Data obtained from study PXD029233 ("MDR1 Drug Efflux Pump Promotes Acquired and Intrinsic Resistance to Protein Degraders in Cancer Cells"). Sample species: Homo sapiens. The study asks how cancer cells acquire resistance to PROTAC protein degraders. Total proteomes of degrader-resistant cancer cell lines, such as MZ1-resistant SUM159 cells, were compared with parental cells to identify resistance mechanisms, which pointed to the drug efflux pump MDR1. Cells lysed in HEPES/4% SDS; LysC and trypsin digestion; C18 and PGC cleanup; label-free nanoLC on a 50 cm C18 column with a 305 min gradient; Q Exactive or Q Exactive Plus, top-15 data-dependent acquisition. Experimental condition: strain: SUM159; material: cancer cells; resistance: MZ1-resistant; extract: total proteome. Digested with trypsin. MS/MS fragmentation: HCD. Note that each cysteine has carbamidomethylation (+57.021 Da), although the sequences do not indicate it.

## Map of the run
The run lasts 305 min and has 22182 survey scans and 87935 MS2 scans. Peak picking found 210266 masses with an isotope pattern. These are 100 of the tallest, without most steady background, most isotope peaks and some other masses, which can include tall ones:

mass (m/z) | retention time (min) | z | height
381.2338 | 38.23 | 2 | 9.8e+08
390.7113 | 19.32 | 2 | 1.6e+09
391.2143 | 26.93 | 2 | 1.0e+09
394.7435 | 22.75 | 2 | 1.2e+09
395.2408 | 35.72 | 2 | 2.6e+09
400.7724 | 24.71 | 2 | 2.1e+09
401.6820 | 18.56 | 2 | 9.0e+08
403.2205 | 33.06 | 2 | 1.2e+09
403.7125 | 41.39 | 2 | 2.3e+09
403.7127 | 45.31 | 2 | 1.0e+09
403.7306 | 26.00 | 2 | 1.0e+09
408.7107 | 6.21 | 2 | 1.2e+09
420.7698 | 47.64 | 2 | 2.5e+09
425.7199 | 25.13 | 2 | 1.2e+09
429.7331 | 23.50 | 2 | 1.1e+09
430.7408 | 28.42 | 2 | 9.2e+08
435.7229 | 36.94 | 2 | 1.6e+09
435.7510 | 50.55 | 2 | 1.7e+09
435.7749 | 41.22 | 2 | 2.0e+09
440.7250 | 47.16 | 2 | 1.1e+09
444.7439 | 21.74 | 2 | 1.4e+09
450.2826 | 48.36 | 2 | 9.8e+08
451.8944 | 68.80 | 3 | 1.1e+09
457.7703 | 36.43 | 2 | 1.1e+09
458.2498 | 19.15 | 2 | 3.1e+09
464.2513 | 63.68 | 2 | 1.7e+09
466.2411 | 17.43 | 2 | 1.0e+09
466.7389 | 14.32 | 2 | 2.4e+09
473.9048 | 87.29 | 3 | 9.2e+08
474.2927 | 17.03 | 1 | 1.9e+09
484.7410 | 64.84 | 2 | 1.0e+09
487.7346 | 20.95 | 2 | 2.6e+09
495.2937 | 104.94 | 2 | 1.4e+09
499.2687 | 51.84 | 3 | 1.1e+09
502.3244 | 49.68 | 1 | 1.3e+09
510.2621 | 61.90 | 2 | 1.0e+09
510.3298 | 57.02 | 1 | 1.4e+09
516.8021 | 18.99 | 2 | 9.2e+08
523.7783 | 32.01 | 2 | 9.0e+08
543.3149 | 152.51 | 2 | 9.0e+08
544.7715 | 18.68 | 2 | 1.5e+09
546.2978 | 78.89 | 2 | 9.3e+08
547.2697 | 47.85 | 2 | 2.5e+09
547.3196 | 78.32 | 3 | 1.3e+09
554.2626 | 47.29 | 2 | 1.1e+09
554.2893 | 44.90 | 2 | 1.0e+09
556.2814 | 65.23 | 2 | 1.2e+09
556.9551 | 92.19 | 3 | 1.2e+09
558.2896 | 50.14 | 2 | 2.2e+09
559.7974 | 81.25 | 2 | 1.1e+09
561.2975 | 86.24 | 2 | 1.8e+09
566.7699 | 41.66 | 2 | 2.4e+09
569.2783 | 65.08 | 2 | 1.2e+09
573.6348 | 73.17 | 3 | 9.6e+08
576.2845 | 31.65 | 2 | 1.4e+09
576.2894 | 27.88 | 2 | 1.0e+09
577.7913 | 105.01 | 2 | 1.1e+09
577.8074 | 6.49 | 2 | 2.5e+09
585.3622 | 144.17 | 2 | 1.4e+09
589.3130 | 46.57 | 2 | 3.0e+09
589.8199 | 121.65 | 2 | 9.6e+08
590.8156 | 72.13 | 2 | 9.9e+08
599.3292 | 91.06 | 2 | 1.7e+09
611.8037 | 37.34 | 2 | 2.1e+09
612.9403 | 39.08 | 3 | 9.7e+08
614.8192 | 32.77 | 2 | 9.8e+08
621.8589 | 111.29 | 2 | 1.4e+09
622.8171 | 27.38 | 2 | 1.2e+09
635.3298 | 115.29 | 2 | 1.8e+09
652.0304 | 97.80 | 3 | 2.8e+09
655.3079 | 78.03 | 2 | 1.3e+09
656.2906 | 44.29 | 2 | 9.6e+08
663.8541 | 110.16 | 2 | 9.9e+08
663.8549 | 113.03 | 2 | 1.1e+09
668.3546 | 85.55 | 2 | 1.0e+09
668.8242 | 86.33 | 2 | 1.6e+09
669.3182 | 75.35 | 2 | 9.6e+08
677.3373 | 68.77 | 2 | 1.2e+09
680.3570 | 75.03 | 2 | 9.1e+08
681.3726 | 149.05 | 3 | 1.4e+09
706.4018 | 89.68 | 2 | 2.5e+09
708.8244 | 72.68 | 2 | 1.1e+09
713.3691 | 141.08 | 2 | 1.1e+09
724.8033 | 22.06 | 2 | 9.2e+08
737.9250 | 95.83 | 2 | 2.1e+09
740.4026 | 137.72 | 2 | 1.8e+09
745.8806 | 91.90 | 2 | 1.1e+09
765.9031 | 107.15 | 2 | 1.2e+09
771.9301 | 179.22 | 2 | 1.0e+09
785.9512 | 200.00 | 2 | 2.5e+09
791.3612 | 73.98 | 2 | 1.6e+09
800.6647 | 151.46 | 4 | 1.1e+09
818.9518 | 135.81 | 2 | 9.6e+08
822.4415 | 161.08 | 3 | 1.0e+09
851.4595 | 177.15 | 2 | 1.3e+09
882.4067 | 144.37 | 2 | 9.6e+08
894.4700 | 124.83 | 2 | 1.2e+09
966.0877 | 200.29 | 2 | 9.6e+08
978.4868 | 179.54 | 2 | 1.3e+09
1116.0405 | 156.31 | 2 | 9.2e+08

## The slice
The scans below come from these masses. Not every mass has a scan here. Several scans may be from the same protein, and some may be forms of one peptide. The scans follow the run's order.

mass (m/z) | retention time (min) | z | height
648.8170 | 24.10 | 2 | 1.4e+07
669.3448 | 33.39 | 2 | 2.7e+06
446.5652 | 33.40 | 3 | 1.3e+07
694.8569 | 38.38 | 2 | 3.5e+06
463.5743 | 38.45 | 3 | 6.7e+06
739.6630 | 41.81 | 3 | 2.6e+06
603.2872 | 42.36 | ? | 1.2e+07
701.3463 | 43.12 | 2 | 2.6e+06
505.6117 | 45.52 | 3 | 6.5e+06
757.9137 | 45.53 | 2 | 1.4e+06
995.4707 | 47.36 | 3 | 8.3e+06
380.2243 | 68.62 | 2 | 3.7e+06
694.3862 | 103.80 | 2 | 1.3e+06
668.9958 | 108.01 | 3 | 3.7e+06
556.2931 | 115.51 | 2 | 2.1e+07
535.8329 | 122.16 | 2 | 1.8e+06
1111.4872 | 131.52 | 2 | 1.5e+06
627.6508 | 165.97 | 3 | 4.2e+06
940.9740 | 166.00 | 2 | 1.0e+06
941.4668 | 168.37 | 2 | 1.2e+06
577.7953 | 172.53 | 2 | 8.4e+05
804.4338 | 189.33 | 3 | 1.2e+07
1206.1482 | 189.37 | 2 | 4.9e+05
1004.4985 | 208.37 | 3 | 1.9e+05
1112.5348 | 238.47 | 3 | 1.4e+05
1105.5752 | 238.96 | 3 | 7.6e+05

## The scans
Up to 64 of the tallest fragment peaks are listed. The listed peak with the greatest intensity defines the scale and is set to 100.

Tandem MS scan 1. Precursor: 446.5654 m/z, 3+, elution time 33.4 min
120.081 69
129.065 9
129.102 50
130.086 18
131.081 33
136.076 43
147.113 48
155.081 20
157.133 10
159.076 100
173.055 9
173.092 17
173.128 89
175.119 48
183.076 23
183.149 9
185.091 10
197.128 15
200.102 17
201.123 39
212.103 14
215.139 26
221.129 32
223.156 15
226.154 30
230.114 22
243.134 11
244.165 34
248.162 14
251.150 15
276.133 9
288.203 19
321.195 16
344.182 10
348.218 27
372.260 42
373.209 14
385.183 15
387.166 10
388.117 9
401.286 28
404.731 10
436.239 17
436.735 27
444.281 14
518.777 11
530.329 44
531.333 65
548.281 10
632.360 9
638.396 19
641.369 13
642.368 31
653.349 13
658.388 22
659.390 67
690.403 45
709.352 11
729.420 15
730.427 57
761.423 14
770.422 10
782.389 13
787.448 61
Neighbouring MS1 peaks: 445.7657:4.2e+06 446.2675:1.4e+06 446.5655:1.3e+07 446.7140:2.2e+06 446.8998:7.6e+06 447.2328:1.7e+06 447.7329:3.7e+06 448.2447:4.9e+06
Ions assigned: 120.08 (imm F) | 129.10 (y_1-H2O) | 130.09 (y_1-NH3) | 147.11 (y_1) | 173.09 (a_2) | 183.08 (b_2-H2O) | 372.26 (y_3) | 436.24 (y_7-H2O 2+) | 436.74 (y_7-NH3 2+) | 518.78 (y_8 2+) | 761.42 (y_6)
Suggested sequence: EATFQM[+15.9949]ELPKK - fairly high, 90%
Protein: Inter-alpha-trypsin inhibitor heavy chain H4 (ITIH4, Q3T052, Bos taurus), a common contaminant

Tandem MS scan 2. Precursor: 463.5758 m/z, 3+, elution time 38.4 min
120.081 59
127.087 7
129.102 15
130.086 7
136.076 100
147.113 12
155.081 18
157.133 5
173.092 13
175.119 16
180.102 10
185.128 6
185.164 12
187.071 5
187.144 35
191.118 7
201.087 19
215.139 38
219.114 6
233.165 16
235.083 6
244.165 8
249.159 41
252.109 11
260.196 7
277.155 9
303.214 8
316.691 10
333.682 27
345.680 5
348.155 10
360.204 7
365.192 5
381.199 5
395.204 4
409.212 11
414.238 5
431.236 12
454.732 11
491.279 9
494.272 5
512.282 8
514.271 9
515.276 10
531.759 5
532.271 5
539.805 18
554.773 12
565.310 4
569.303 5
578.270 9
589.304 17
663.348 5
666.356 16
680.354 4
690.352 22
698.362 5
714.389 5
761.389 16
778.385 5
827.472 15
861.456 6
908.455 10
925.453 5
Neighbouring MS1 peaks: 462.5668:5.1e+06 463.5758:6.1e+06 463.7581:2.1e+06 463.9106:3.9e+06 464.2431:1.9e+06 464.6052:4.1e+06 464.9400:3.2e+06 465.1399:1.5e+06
Ions assigned: 120.08 (imm F) | 175.12 (y_1) | 185.16 (a_2) | 431.24 (y_3) | 514.27 (y_4-CH4SO) | 531.76 (y_8 2+) | 578.27 (y_4) | 680.35 (b_6-H2O) | 698.36 (b_6) | 714.39 (y_6-CH4SO) | 778.39 (y_6) | 861.46 (y_7-CH4SO) | 925.45 (y_7)
Suggested sequence: VLNHFSIM[+15.9949]QQR - high, 99%
Protein: General transcription factor IIF subunit 1 (GTF2F1, P35269)
Apparently also in the isolation window: YLAEFATGNDRK, 3+, precursor 462.23. Ions: 147.11 (y_1) | 277.16 (b_2) | 303.21 (y_2) | 589.30 (y_5) | 690.35 (y_6) | 761.39 (y_7) | 908.46 (y_8)

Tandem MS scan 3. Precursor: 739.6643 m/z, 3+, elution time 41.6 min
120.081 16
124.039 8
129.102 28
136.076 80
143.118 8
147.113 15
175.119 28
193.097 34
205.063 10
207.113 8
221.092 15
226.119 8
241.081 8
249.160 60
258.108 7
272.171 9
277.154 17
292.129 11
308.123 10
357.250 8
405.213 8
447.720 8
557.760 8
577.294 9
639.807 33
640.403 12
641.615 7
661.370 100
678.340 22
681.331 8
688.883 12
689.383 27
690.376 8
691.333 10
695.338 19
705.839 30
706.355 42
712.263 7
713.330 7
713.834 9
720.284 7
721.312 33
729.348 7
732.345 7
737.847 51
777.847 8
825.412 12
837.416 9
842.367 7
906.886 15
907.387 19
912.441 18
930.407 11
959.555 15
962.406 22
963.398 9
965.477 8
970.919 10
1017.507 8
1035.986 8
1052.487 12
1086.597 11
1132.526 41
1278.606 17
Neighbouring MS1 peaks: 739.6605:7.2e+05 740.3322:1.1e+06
Ions assigned: 120.08 (imm F) | 129.10 (y_1-H2O) | 136.08 (imm Y) | 147.11 (y_1) | 249.16 (a_2) | 277.15 (b_2) | 405.21 (b_3) | 639.81 (y_12 2+) | 713.33 (y_13 2+) | 713.83 (y_13 2+ isotope) | 777.85 (y_14 2+) | 837.42 (y_7) | 842.37 (y_15 2+) | 906.89 (y_16 2+) | 907.39 (y_16 2+ isotope) | 962.41 (y_17-NH3 2+) | 965.48 (y_9) | 970.92 (y_17 2+) | 1278.61 (y_12)
Suggested sequence: IYQEEEM[+15.9949]PESGAGSEFNRK - high, 99%
Protein: General transcription factor IIF subunit 1 (GTF2F1, P35269)

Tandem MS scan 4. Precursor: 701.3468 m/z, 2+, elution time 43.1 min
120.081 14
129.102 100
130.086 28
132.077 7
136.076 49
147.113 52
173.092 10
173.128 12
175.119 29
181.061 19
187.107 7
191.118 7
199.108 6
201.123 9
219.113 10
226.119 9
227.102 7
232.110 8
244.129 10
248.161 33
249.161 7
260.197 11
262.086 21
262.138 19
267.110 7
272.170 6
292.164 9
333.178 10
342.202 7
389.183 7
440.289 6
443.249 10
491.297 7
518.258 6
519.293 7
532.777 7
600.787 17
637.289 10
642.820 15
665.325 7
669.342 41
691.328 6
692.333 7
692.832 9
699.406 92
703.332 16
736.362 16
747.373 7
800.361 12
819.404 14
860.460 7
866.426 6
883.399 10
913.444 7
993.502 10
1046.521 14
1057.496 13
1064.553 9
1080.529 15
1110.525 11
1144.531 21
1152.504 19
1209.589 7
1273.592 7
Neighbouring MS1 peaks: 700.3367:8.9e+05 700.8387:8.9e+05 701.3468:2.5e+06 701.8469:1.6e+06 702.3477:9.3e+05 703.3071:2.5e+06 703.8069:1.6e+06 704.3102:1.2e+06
Ions assigned: 120.08 (imm F) | 129.10 (y_1-H2O) | 130.09 (y_1-NH3) | 136.08 (imm Y) | 147.11 (y_1) | 244.13 (y_2-H2O) | 262.14 (y_2) | 292.16 (b_2) | 333.18 (y_3) | 389.18 (b_3-NH3) | 491.30 (a_4) | 518.26 (y_5) | 519.29 (b_4) | 637.29 (y_11 2+) | 665.33 (y_6) | 669.34 (p-CH4SO 2+) | 692.33 (p-H2O 2+) | 692.83 (p-NH3 2+) | 736.36 (y_7) | 819.40 (y_8-CH4SO) | 866.43 (b_7-H2O) | 883.40 (y_8) | 1046.52 (y_10-CH4SO) | 1110.53 (y_10) | 1209.59 (y_11-CH4SO) | 1273.59 (y_11)
Suggested sequence: KYNIM[+15.9949]AFNAADK - high, 99%
Protein: General transcription factor IIF subunit 1 (GTF2F1, P35269)

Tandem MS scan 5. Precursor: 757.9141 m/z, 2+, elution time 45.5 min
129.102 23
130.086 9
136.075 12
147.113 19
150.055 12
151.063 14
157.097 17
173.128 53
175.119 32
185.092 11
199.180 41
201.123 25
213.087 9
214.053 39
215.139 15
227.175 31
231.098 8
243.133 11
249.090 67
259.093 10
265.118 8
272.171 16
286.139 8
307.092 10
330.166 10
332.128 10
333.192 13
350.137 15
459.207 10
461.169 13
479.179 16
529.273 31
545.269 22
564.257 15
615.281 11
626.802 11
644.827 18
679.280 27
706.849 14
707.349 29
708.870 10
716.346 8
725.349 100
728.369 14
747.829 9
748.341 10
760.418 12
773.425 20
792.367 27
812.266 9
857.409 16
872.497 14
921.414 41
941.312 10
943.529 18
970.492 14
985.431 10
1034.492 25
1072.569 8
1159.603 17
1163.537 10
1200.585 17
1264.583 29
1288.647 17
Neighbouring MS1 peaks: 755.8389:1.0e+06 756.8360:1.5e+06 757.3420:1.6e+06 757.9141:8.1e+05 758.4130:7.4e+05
Ions assigned: 129.10 (y_1-H2O) | 130.09 (y_1-NH3) | 147.11 (y_1) | 199.18 (a_2) | 227.18 (b_2) | 644.83 (y_11 2+) | 773.43 (y_6) | 872.50 (y_7) | 943.53 (y_8) | 1072.57 (y_9) | 1159.60 (y_10) | 1288.65 (y_11)
Suggested sequence: LLESEAVNENLRK - high, 99%
Protein: Kinesin-like protein KIF21A (KIF21A, Q7Z4S6)
Apparently also in the isolation window: TM[+15.9949]TELEIDM[+15.9949]NQR, 2+, precursor 756.84. Ions: 175.12 (y_1) | 249.09 (b_2) | 350.14 (b_3) | 479.18 (b_4) | 564.26 (y_4) | 679.28 (y_5) | 792.37 (y_6) | 1034.49 (y_8) | 1163.54 (y_9) | 1264.58 (y_10)

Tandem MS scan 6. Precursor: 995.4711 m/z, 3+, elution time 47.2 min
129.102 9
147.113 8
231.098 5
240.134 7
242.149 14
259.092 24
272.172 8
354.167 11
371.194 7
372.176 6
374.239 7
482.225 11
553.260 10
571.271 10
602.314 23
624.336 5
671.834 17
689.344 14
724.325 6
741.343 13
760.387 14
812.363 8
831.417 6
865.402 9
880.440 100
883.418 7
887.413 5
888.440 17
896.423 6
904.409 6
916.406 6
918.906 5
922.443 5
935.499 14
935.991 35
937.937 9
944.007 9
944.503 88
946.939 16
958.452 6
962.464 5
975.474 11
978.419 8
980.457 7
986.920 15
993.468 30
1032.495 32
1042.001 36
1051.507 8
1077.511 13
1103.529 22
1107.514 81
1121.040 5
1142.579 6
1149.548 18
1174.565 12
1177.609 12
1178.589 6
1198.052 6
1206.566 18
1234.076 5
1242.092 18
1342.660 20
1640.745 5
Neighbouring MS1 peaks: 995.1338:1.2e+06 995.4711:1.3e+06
Ions assigned: none
Suggested sequence: unknown
Several fragments fit a peptide of similar m/z: EELQANGSAPAADKEEPAAAGSGAASPSAAEK, 3+, precursor 994.80. Ions: 147.11 (y_1) | 259.09 (b_2) | 372.18 (b_3) | 571.27 (b_5) | 602.31 (y_6) | 689.34 (y_7) | 760.39 (y_8) | 831.42 (y_9) | 888.44 (y_10) | 975.47 (y_11) | 1032.50 (y_12) | 1103.53 (y_13) | 1174.57 (y_14) | 1342.66 (y_16) | 1640.75 (b_16)

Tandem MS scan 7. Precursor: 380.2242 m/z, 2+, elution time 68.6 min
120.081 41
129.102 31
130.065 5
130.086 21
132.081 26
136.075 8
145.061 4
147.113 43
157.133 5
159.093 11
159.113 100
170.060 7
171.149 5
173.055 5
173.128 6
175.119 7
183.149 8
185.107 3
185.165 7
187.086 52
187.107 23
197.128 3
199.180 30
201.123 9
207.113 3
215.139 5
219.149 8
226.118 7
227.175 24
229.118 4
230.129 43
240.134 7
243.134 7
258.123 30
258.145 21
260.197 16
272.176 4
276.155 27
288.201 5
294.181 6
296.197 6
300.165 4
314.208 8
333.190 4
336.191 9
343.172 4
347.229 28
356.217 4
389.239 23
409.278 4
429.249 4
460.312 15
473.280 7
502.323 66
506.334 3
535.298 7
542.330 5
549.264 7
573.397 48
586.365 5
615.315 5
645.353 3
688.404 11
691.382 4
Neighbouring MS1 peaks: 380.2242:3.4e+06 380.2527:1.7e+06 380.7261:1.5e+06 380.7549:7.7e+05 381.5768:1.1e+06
Ions assigned: 129.10 (y_1-H2O) | 130.09 (y_1-NH3) | 147.11 (y_1) | 240.13 (b_3-NH3) | 258.15 (y_2-H2O) | 276.16 (y_2) | 336.19 (y_6-NH3 2+) | 389.24 (y_3) | 688.40 (y_6)
Suggested sequence: AKGNLEK - fairly high, 95%
Protein: Myosin-1 (MYH1, P12882) (or a close relative)

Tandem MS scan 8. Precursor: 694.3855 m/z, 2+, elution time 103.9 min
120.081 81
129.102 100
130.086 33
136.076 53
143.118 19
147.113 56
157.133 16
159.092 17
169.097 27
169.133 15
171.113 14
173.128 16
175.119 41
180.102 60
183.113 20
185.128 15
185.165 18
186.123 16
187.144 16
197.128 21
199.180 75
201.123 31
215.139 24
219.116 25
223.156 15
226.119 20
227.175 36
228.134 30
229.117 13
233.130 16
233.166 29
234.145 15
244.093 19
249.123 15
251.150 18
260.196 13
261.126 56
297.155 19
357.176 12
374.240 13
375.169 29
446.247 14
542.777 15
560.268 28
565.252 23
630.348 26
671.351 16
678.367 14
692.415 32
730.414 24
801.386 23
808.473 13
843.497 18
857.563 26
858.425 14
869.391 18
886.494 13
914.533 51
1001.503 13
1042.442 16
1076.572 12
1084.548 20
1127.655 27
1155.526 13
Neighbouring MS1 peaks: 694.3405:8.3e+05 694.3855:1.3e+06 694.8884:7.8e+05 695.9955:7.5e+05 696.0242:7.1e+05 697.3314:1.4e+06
Ions assigned: 129.10 (y_1-H2O) | 130.09 (y_1-NH3) | 147.11 (y_1) | 197.13 (b_2-CH4SO) | 233.13 (a_2) | 260.20 (y_2) | 261.13 (b_2) | 357.18 (int INE) | 374.24 (y_3) | 375.17 (b_3) | 730.41 (y_6) | 843.50 (y_7) | 914.53 (y_8) | 1127.66 (y_10)
Suggested sequence: LM[+15.9949]NVAINELNIK - high, 99%
Protein: A-kinase anchor protein 9 (AKAP9, Q99996)

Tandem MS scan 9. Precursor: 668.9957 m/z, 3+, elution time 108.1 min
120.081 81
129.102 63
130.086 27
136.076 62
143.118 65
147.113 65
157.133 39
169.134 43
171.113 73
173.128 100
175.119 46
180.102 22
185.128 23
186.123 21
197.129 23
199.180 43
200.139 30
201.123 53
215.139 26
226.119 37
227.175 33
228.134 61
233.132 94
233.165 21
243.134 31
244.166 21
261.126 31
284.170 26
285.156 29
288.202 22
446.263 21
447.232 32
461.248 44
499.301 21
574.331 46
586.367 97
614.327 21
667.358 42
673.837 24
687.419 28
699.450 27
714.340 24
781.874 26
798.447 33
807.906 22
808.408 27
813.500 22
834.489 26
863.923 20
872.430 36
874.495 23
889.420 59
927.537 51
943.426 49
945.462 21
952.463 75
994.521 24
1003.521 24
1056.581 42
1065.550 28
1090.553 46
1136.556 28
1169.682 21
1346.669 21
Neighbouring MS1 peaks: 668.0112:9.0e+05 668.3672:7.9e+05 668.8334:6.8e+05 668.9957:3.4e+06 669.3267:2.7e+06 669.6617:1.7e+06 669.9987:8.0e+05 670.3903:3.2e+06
Ions assigned: 129.10 (y_1-H2O) | 130.09 (y_1-NH3) | 136.08 (imm Y) | 147.11 (y_1) | 200.14 (a_2) | 228.13 (b_2) | 284.17 (y_2) | 285.16 (b_3) | 447.23 (y_3) | 673.84 (y_12 2+) | 781.87 (y_14 2+) | 889.42 (y_17 2+) | 1003.52 (y_8) | 1090.55 (y_9) | 1346.67 (y_12)
Suggested sequence: [+43.0058]-AIGSASEGAQSSLQEVYHK - medium, 80%
Protein: Proteasome subunit alpha type-5 (PSMA5, P28066), if the peptide is right

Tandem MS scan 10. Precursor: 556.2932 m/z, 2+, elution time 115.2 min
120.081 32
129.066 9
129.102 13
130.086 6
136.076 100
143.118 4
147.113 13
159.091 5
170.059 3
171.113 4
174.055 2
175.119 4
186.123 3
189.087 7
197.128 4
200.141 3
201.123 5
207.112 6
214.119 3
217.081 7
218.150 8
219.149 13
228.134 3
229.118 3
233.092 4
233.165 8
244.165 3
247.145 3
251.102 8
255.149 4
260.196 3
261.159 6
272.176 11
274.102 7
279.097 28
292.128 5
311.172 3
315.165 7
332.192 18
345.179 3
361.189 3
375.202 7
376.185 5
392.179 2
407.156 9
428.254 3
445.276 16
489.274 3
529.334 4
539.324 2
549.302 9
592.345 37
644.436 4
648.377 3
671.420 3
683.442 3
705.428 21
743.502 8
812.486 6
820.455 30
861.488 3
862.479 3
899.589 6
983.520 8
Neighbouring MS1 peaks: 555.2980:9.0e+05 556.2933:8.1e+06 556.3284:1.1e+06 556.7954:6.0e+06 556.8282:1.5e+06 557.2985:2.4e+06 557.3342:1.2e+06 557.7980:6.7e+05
Ions assigned: 120.08 (imm F) | 129.07 (b_2) | 129.10 (y_1-H2O) | 130.09 (y_1-NH3) | 136.08 (imm Y) | 147.11 (y_1) | 201.12 (y_2-NH3) | 218.15 (y_2) | 228.13 (int LN) | 229.12 (int DI) | 233.17 (int IF-CO) | 251.10 (int YD-CO) | 261.16 (int IF) | 279.10 (int YD) | 292.13 (b_3) | 315.17 (y_3-NH3) | 332.19 (y_3) | 375.20 (int FLN) | 376.19 (int DIF) | 392.18 (int YDI) | 407.16 (b_4) | 428.25 (y_4-NH3) | 445.28 (y_4) | 592.35 (y_5) | 705.43 (y_6) | 820.46 (y_7) | 983.52 (y_8)
Suggested sequence: GAYDIFLNAK - high, 99%
Protein: Leucine-rich PPR motif-containing protein, mitochondrial (LRPPRC, P42704)

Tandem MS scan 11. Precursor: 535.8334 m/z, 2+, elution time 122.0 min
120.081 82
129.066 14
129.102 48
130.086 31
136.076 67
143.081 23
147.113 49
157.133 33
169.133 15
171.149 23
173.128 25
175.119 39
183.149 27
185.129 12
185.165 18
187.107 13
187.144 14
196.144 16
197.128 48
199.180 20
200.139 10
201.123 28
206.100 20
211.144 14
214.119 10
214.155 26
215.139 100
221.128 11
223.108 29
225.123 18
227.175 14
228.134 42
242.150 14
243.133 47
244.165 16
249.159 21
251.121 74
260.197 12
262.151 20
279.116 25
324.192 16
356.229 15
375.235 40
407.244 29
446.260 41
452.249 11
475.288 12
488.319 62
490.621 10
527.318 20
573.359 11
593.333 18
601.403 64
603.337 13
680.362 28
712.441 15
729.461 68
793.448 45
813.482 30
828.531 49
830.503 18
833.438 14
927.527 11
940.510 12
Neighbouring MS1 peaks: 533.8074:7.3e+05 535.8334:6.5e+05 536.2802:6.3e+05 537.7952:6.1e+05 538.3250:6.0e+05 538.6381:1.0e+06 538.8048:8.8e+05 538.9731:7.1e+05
Ions assigned: 175.12 (y_1) | 215.14 (a_2) | 225.12 (b_2-H2O) | 243.13 (b_2) | 262.15 (y_2) | 324.19 (b_3-H2O) | 356.23 (y_6-H2O 2+) | 375.24 (y_3) | 452.25 (b_4-H2O) | 488.32 (y_4) | 527.32 (p-NH3 2+) | 601.40 (y_5) | 712.44 (y_6-NH3) | 729.46 (y_6) | 828.53 (y_7)
Suggested sequence: EIVQIILSR - high, 99%
Protein: AP-1 complex subunit sigma-3 (AP1S3, Q96PC3)
Apparently also in the isolation window: MFLSFPTTK, 2+, precursor 536.28. Ions: 147.11 (y_1) | 279.12 (b_2) | 446.26 (y_4) | 593.33 (y_5) | 680.36 (y_6) | 793.45 (y_7) | 940.51 (y_8)

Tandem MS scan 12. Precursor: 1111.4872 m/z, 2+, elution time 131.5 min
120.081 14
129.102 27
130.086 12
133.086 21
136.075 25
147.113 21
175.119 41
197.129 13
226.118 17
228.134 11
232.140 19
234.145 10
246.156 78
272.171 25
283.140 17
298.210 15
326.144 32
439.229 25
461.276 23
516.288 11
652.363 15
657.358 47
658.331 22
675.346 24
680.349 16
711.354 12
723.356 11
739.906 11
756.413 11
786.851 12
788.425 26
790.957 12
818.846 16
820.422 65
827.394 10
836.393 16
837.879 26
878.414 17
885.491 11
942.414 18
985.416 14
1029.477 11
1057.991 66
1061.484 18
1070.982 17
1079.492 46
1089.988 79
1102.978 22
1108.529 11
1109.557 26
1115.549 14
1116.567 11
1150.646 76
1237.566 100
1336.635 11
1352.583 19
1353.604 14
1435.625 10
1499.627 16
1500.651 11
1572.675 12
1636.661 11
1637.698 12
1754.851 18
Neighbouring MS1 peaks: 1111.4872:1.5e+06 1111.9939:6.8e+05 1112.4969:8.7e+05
Ions assigned: 120.08 (imm F) | 175.12 (y_1) | 246.16 (y_2) | 326.14 (b_3) | 439.23 (b_4) | 723.36 (b_6) | 786.85 (y_14-CH4SO 2+) | 818.85 (y_14 2+) | 985.42 (b_8) | 1029.48 (y_18-CH4SO 2+) | 1061.48 (y_18 2+) | 1079.49 (p-CH4SO 2+) | 1102.98 (p-NH3 2+) | 1237.57 (y_11) | 1352.58 (y_12) | 1435.63 (y_13-CH4SO) | 1499.63 (y_13) | 1572.68 (y_14-CH4SO) | 1636.66 (y_14)
Suggested sequence: [+43.0058]-GPQLFHM[+15.9949]DPSGTFVQCDAR - medium, 75%
Protein: Proteasome subunit alpha type-5 (PSMA5, P28066), if the peptide is right

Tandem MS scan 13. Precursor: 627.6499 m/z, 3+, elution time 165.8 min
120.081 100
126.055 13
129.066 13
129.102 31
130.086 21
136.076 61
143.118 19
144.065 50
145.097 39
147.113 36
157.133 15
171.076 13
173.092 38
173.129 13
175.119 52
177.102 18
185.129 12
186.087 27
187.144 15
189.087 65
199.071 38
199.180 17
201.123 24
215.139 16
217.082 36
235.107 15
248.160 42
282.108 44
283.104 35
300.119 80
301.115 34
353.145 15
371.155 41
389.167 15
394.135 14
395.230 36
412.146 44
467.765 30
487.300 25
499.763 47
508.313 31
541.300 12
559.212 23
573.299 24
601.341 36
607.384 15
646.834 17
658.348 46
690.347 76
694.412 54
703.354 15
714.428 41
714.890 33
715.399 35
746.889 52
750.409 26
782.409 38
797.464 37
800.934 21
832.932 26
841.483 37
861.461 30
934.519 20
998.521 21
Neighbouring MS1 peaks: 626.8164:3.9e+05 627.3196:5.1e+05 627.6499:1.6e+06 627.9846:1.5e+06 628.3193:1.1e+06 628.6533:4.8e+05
Ions assigned: 120.08 (imm F) | 129.07 (int GA) | 145.10 (int TA-CO) | 157.13 (int AL-CO) | 173.09 (int TA) | 173.13 (int LS-CO) | 175.12 (y_1) | 185.13 (int AL) | 189.09 (a_2) | 199.07 (b_2-H2O) | 201.12 (int LS) | 217.08 (b_2) | 235.11 (int SF) | 300.12 (b_3-H2O) | 371.16 (b_4-H2O) | 389.17 (b_4) | 467.77 (y_9-CH4SO 2+) | 487.30 (y_5) | 499.76 (y_9 2+) | 541.30 (y_10-CH4SO 2+) | 573.30 (y_10 2+) | 601.34 (y_6) | 646.83 (y_11 2+) | 658.35 (y_12-CH4SO 2+) | 690.35 (y_12 2+) | 714.43 (y_7) | 714.89 (y_13-CH4SO 2+) | 746.89 (y_13 2+) | 750.41 (y_14-CH4SO 2+) | 782.41 (y_14 2+) | 797.46 (y_8-CH4SO) | 800.93 (y_15-CH4SO 2+) | 832.93 (y_15 2+) | 861.46 (y_8) | 934.52 (y_9-CH4SO) | 998.52 (y_9)
Suggested sequence: DTTALSFFHM[+15.9949]LNGAALR - high, 99%
Protein: Leucine-rich PPR motif-containing protein, mitochondrial (LRPPRC, P42704)

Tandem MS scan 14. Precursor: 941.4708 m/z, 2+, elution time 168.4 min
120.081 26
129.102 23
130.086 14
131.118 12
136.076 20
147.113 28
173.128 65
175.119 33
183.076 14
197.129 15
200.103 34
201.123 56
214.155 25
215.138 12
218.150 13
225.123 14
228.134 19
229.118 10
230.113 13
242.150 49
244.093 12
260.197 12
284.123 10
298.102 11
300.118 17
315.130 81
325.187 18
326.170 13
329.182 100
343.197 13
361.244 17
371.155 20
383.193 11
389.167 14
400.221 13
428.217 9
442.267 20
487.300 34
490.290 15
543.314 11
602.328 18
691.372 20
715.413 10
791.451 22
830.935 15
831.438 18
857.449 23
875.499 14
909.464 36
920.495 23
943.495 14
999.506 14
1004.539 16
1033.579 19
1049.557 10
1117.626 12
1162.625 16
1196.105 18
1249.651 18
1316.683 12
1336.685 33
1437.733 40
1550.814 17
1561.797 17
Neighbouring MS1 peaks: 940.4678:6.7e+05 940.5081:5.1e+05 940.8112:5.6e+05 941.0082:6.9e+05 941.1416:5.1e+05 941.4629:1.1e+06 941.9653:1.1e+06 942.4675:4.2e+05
Against scan 13, this peptide measures about 1.00 Da heavier. The peaks in common include that scan's b_4, y_1 and y_5. Moved by the same mass: scan 13's y_6 to 602.33, y_7 to 715.41, y_9 to 999.51.
Ions assigned: 120.08 (imm F) | 175.12 (y_1) | 300.12 (b_3-H2O) | 371.16 (b_4-H2O) | 389.17 (b_4) | 487.30 (y_5) | 602.33 (y_6) | 715.41 (y_7) | 909.46 (p-CH4SO 2+) | 999.51 (y_9) | 1316.68 (y_12-CH4SO)
Suggested sequence: DTTALSFFHM[+15.9949]LN[+0.9840]GAALR - medium, 75%
Protein: Leucine-rich PPR motif-containing protein, mitochondrial (LRPPRC, P42704), if the peptide is right

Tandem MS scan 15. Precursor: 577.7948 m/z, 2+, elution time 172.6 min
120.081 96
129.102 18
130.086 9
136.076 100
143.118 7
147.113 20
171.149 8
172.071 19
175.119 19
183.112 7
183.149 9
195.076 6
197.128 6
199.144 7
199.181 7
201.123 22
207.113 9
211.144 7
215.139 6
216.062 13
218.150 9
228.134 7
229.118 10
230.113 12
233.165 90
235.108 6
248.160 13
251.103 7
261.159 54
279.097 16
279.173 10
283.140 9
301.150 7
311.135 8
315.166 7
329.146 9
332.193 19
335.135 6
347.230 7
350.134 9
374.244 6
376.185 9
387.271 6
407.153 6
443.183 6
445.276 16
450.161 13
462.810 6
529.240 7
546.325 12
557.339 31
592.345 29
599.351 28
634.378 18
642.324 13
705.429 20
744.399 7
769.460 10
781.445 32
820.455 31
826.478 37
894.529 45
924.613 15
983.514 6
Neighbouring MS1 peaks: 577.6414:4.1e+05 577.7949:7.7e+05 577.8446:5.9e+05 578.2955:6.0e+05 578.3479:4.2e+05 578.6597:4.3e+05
Compared with scan 10, the neutral mass is about 43.00 Da heavier. The peaks in common include that scan's y_1, y_2, y_3, y_4, y_5, y_6, y_7 and y_8. Moved by the same mass: that scan's b_2 to 172.07, b_3 to 335.14, b_4 to 450.16.
Ions assigned: 120.08 (imm F) | 129.10 (y_1-H2O) | 130.09 (y_1-NH3) | 136.08 (imm Y) | 147.11 (y_1) | 172.07 (b_2) | 201.12 (y_2-NH3) | 218.15 (y_2) | 315.17 (y_3-NH3) | 332.19 (y_3) | 335.14 (b_3) | 350.13 (int AYD) | 374.24 (int IFL) | 376.19 (int DIF) | 445.28 (y_4) | 450.16 (b_4) | 592.35 (y_5) | 705.43 (y_6) | 820.46 (y_7) | 983.51 (y_8)
Suggested sequence: [+43.0058]-GAYDIFLNAK - fairly high, 85%
Protein: Leucine-rich PPR motif-containing protein, mitochondrial (LRPPRC, P42704)

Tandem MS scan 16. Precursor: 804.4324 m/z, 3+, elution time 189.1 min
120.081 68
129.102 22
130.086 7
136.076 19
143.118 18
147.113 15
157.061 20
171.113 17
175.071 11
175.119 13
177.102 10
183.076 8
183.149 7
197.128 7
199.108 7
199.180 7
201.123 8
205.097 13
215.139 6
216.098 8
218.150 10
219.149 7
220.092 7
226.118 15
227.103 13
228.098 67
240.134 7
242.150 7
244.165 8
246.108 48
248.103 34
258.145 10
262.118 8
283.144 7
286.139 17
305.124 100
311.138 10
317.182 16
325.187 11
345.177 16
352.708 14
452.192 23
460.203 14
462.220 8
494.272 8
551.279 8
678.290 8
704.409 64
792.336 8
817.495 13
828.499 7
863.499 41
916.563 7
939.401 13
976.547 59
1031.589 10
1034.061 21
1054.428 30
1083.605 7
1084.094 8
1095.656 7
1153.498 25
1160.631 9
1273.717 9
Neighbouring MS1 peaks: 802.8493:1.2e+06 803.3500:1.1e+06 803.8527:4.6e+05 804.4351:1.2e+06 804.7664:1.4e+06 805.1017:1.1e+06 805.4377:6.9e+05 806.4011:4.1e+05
Ions assigned: 120.08 (imm F) | 143.12 (int AV-CO) | 157.06 (b_2-H2O) | 171.11 (int AV) | 175.07 (b_2) | 175.12 (y_1) | 199.11 (int PE-CO) | 226.12 (int PQ) | 227.10 (int PE) | 228.10 (b_3-H2O) | 240.13 (int SAV-H2O) | 246.11 (b_3) | 258.15 (int SAV) | 286.14 (int AVD) | 317.18 (a_4) | 325.19 (int PQV) | 345.18 (b_4) | 352.71 (y_6 2+) | 460.20 (b_5) | 494.27 (y_4) | 551.28 (int PEPQV) | 704.41 (y_6) | 817.50 (y_7) | 863.50 (y_15 2+) | 916.56 (y_8) | 976.55 (y_17 2+) | 1031.59 (y_9) | 1034.06 (y_18 2+) | 1160.63 (y_10) | 1273.72 (y_11)
Suggested sequence: SSAVDPEPQVKLEDVLPLAFTR - high, 99%
Protein: Heterochromatin protein 1-binding protein 3 (HP1BP3, Q5SSJ5)

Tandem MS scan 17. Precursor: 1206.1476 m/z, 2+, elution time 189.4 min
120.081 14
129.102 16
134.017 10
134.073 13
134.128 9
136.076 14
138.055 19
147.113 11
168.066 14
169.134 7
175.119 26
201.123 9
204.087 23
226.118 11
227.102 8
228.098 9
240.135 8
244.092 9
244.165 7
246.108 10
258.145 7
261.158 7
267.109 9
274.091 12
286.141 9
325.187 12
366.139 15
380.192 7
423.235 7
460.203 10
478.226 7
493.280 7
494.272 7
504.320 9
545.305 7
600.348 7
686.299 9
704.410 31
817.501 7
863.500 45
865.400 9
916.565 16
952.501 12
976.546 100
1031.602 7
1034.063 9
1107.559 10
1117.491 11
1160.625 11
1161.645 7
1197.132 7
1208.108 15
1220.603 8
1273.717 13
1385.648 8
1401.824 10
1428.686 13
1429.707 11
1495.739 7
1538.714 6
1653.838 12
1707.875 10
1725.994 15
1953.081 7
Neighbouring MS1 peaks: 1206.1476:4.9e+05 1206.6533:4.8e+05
Same neutral mass as scan 16, in a different charge state and at about the same time. The peaks in common include scan 16's y_7, y_8, y_9, y_10, y_11, y_15 2+, y_17 2+ and y_18 2+.
Ions assigned: 120.08 (imm F) | 175.12 (y_1) | 226.12 (int PQ) | 227.10 (int PE) | 228.10 (b_3-H2O) | 240.14 (int SAV-H2O) | 246.11 (b_3) | 258.15 (int SAV) | 286.14 (int AVD) | 325.19 (int PQV) | 423.24 (y_3) | 460.20 (b_5) | 494.27 (y_4) | 686.30 (b_7) | 704.41 (y_6) | 817.50 (y_7) | 863.50 (y_15 2+) | 916.57 (y_8) | 976.55 (y_17 2+) | 1031.60 (y_9) | 1034.06 (y_18 2+) | 1160.63 (y_10) | 1197.13 (p-H2O 2+) | 1273.72 (y_11) | 1401.82 (y_12) | 1495.74 (b_14) | 1707.88 (b_16) | 1725.99 (y_15)
Suggested sequence: SSAVDPEPQVKLEDVLPLAFTR - high, 99%
Protein: Heterochromatin protein 1-binding protein 3 (HP1BP3, Q5SSJ5)

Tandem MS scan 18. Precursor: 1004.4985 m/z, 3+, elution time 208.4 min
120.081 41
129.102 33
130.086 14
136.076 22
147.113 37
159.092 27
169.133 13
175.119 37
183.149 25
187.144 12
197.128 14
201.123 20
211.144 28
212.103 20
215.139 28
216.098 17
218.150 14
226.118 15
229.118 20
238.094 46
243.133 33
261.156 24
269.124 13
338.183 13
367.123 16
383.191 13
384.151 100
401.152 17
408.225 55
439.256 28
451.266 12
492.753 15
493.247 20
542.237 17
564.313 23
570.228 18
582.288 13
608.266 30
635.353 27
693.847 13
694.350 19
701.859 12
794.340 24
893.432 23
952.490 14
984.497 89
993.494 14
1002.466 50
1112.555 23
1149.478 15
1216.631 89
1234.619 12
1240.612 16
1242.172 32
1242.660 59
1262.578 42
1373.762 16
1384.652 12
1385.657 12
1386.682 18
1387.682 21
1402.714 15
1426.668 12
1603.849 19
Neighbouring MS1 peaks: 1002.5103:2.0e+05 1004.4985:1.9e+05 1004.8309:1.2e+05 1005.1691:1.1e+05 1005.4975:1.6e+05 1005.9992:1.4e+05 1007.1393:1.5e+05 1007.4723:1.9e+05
Ions assigned: 136.08 (imm Y) | 159.09 (imm W) | 175.12 (y_1) | 338.18 (y_2) | 451.27 (y_3) | 492.75 (y_7 2+) | 984.50 (y_7) | 1112.56 (y_8) | 1240.61 (y_9) | 1262.58 (b_10) | 1426.67 (y_11)
Suggested sequence: WDQDYDRAVLPLLDAQQPCYLLYR - fairly high, 90%
Protein: Twinfilin-2 (TWF2, Q6IBS0)

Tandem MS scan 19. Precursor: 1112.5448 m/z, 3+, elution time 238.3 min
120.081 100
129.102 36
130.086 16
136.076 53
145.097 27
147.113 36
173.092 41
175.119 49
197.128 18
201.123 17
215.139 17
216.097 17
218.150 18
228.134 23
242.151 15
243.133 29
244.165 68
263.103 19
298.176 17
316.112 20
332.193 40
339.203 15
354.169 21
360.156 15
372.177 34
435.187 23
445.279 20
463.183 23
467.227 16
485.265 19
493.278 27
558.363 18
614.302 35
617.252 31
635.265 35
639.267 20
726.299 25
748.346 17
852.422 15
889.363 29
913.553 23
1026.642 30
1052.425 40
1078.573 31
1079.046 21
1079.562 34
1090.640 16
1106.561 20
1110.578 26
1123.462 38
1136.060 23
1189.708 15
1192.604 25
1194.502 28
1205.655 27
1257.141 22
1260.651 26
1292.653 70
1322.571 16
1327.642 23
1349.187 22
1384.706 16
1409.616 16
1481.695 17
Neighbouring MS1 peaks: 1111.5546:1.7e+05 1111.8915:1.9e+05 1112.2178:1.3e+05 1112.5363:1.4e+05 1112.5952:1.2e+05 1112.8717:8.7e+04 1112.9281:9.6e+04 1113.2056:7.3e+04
Ions assigned: none
Suggested sequence: unidentified

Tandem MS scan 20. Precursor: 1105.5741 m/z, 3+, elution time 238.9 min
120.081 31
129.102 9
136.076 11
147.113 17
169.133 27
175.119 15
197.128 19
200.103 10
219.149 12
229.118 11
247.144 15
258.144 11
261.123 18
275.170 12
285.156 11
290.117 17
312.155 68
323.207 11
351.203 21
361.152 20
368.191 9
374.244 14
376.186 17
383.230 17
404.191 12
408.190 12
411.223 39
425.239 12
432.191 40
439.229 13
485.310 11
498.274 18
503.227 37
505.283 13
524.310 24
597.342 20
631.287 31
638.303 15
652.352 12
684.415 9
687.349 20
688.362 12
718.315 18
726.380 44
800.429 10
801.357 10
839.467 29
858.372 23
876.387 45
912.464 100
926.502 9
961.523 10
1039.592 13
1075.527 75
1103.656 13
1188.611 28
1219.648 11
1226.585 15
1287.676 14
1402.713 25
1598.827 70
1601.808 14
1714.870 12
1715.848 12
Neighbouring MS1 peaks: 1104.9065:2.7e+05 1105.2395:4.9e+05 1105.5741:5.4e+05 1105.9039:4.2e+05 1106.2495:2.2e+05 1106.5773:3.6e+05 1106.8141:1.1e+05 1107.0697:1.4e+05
Ions assigned: 120.08 (imm F) | 129.10 (y_1-H2O) | 136.08 (imm Y) | 147.11 (y_1) | 169.13 (int PV-CO) | 197.13 (int PV) | 200.10 (int AQ) | 219.15 (int VF-CO) | 229.12 (int VE) | 247.14 (int VF) | 258.14 (y_2-NH3) | 261.12 (int YP) | 275.17 (y_2) | 290.12 (b_3) | 312.16 (int PVD) | 351.20 (int PGPV) | 361.15 (b_4) | 368.19 (b_5-CH4SO) | 374.24 (y_3) | 376.19 (int FVE) | 408.19 (int PYF) | 411.22 (int PVDV) | 425.24 (int LPVD) | 432.19 (b_5) | 439.23 (b_6-CH4SO) | 498.27 (int PGPVF) | 503.23 (b_6) | 505.28 (y_4) | 524.31 (int PVDVL) | 597.34 (int PGPVFV) | 631.29 (b_7) | 638.30 (int PYFMV) | 652.35 (y_5) | 718.32 (b_8) | 858.37 (b_10-H2O) | 876.39 (b_10) | 912.46 (y_7) | 961.52 (y_16-H2O 2+) | 1075.53 (y_8) | 1188.61 (y_9) | 1226.59 (b_14) | 1287.68 (y_10) | 1402.71 (y_11) | 1598.83 (y_13)
Suggested sequence: AAM[+15.9949]AAAQSGTPGPVFVELPVDVLYPYFMVQK selected as M+2 - high, 99%
Protein: 2-hydroxyacyl-CoA lyase 2 (ILVBL, A1L0T0)

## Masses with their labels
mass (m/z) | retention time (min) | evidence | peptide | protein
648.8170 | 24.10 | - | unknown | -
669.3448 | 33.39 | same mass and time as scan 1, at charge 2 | EATFQM[+15.9949]ELPKK | ITIH4 of Bos taurus, a contaminant
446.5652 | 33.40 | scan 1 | EATFQM[+15.9949]ELPKK | ITIH4 of Bos taurus, a contaminant
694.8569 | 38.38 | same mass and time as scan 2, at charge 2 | VLNHFSIM[+15.9949]QQR | GTF2F1
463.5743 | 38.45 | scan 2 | VLNHFSIM[+15.9949]QQR | GTF2F1
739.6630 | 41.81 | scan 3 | IYQEEEM[+15.9949]PESGAGSEFNRK | GTF2F1
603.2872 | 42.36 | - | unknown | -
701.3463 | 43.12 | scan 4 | KYNIM[+15.9949]AFNAADK | GTF2F1
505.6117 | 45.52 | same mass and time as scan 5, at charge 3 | LLESEAVNENLRK | KIF21A
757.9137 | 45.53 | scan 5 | LLESEAVNENLRK | KIF21A
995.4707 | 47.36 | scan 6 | unknown | -
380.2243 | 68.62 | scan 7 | AKGNLEK | MYH1 (or a close relative)
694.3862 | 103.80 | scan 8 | LM[+15.9949]NVAINELNIK | AKAP9
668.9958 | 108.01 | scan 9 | [+43.0058]-AIGSASEGAQSSLQEVYHK (uncertain) | PSMA5, if the peptide is right
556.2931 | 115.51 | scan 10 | GAYDIFLNAK | LRPPRC
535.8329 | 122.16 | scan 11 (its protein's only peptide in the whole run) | EIVQIILSR | AP1S3 (rests on one peptide)
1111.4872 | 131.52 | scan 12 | [+43.0058]-GPQLFHM[+15.9949]DPSGTFVQCDAR (uncertain) | PSMA5, if the peptide is right
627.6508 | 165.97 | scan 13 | DTTALSFFHM[+15.9949]LNGAALR | LRPPRC
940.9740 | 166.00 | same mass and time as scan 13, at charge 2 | DTTALSFFHM[+15.9949]LNGAALR | LRPPRC
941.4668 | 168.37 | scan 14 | DTTALSFFHM[+15.9949]LN[+0.9840]GAALR (uncertain) | LRPPRC, if the peptide is right
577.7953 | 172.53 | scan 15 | [+43.0058]-GAYDIFLNAK | LRPPRC
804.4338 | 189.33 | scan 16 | SSAVDPEPQVKLEDVLPLAFTR | HP1BP3
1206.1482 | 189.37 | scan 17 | SSAVDPEPQVKLEDVLPLAFTR | HP1BP3
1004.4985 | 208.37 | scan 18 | WDQDYDRAVLPLLDAQQPCYLLYR | TWF2
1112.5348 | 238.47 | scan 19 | unknown | -
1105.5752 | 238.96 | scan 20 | AAM[+15.9949]AAAQSGTPGPVFVELPVDVLYPYFMVQK selected as M+2 | ILVBL

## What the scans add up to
- Scans 2, 3 and 4: 3 peptides of General transcription factor IIF subunit 1 (GTF2F1, P35269). These scans cover residues 25-36, 56-74 and 170-180 of its 517 residues.
- Scans 10, 13 and 15: 2 peptides of Leucine-rich PPR motif-containing protein, mitochondrial (LRPPRC, P42704). These scans cover residues 783-799 and 1050-1059 of its 1394 residues. Scan 14 may belong here too.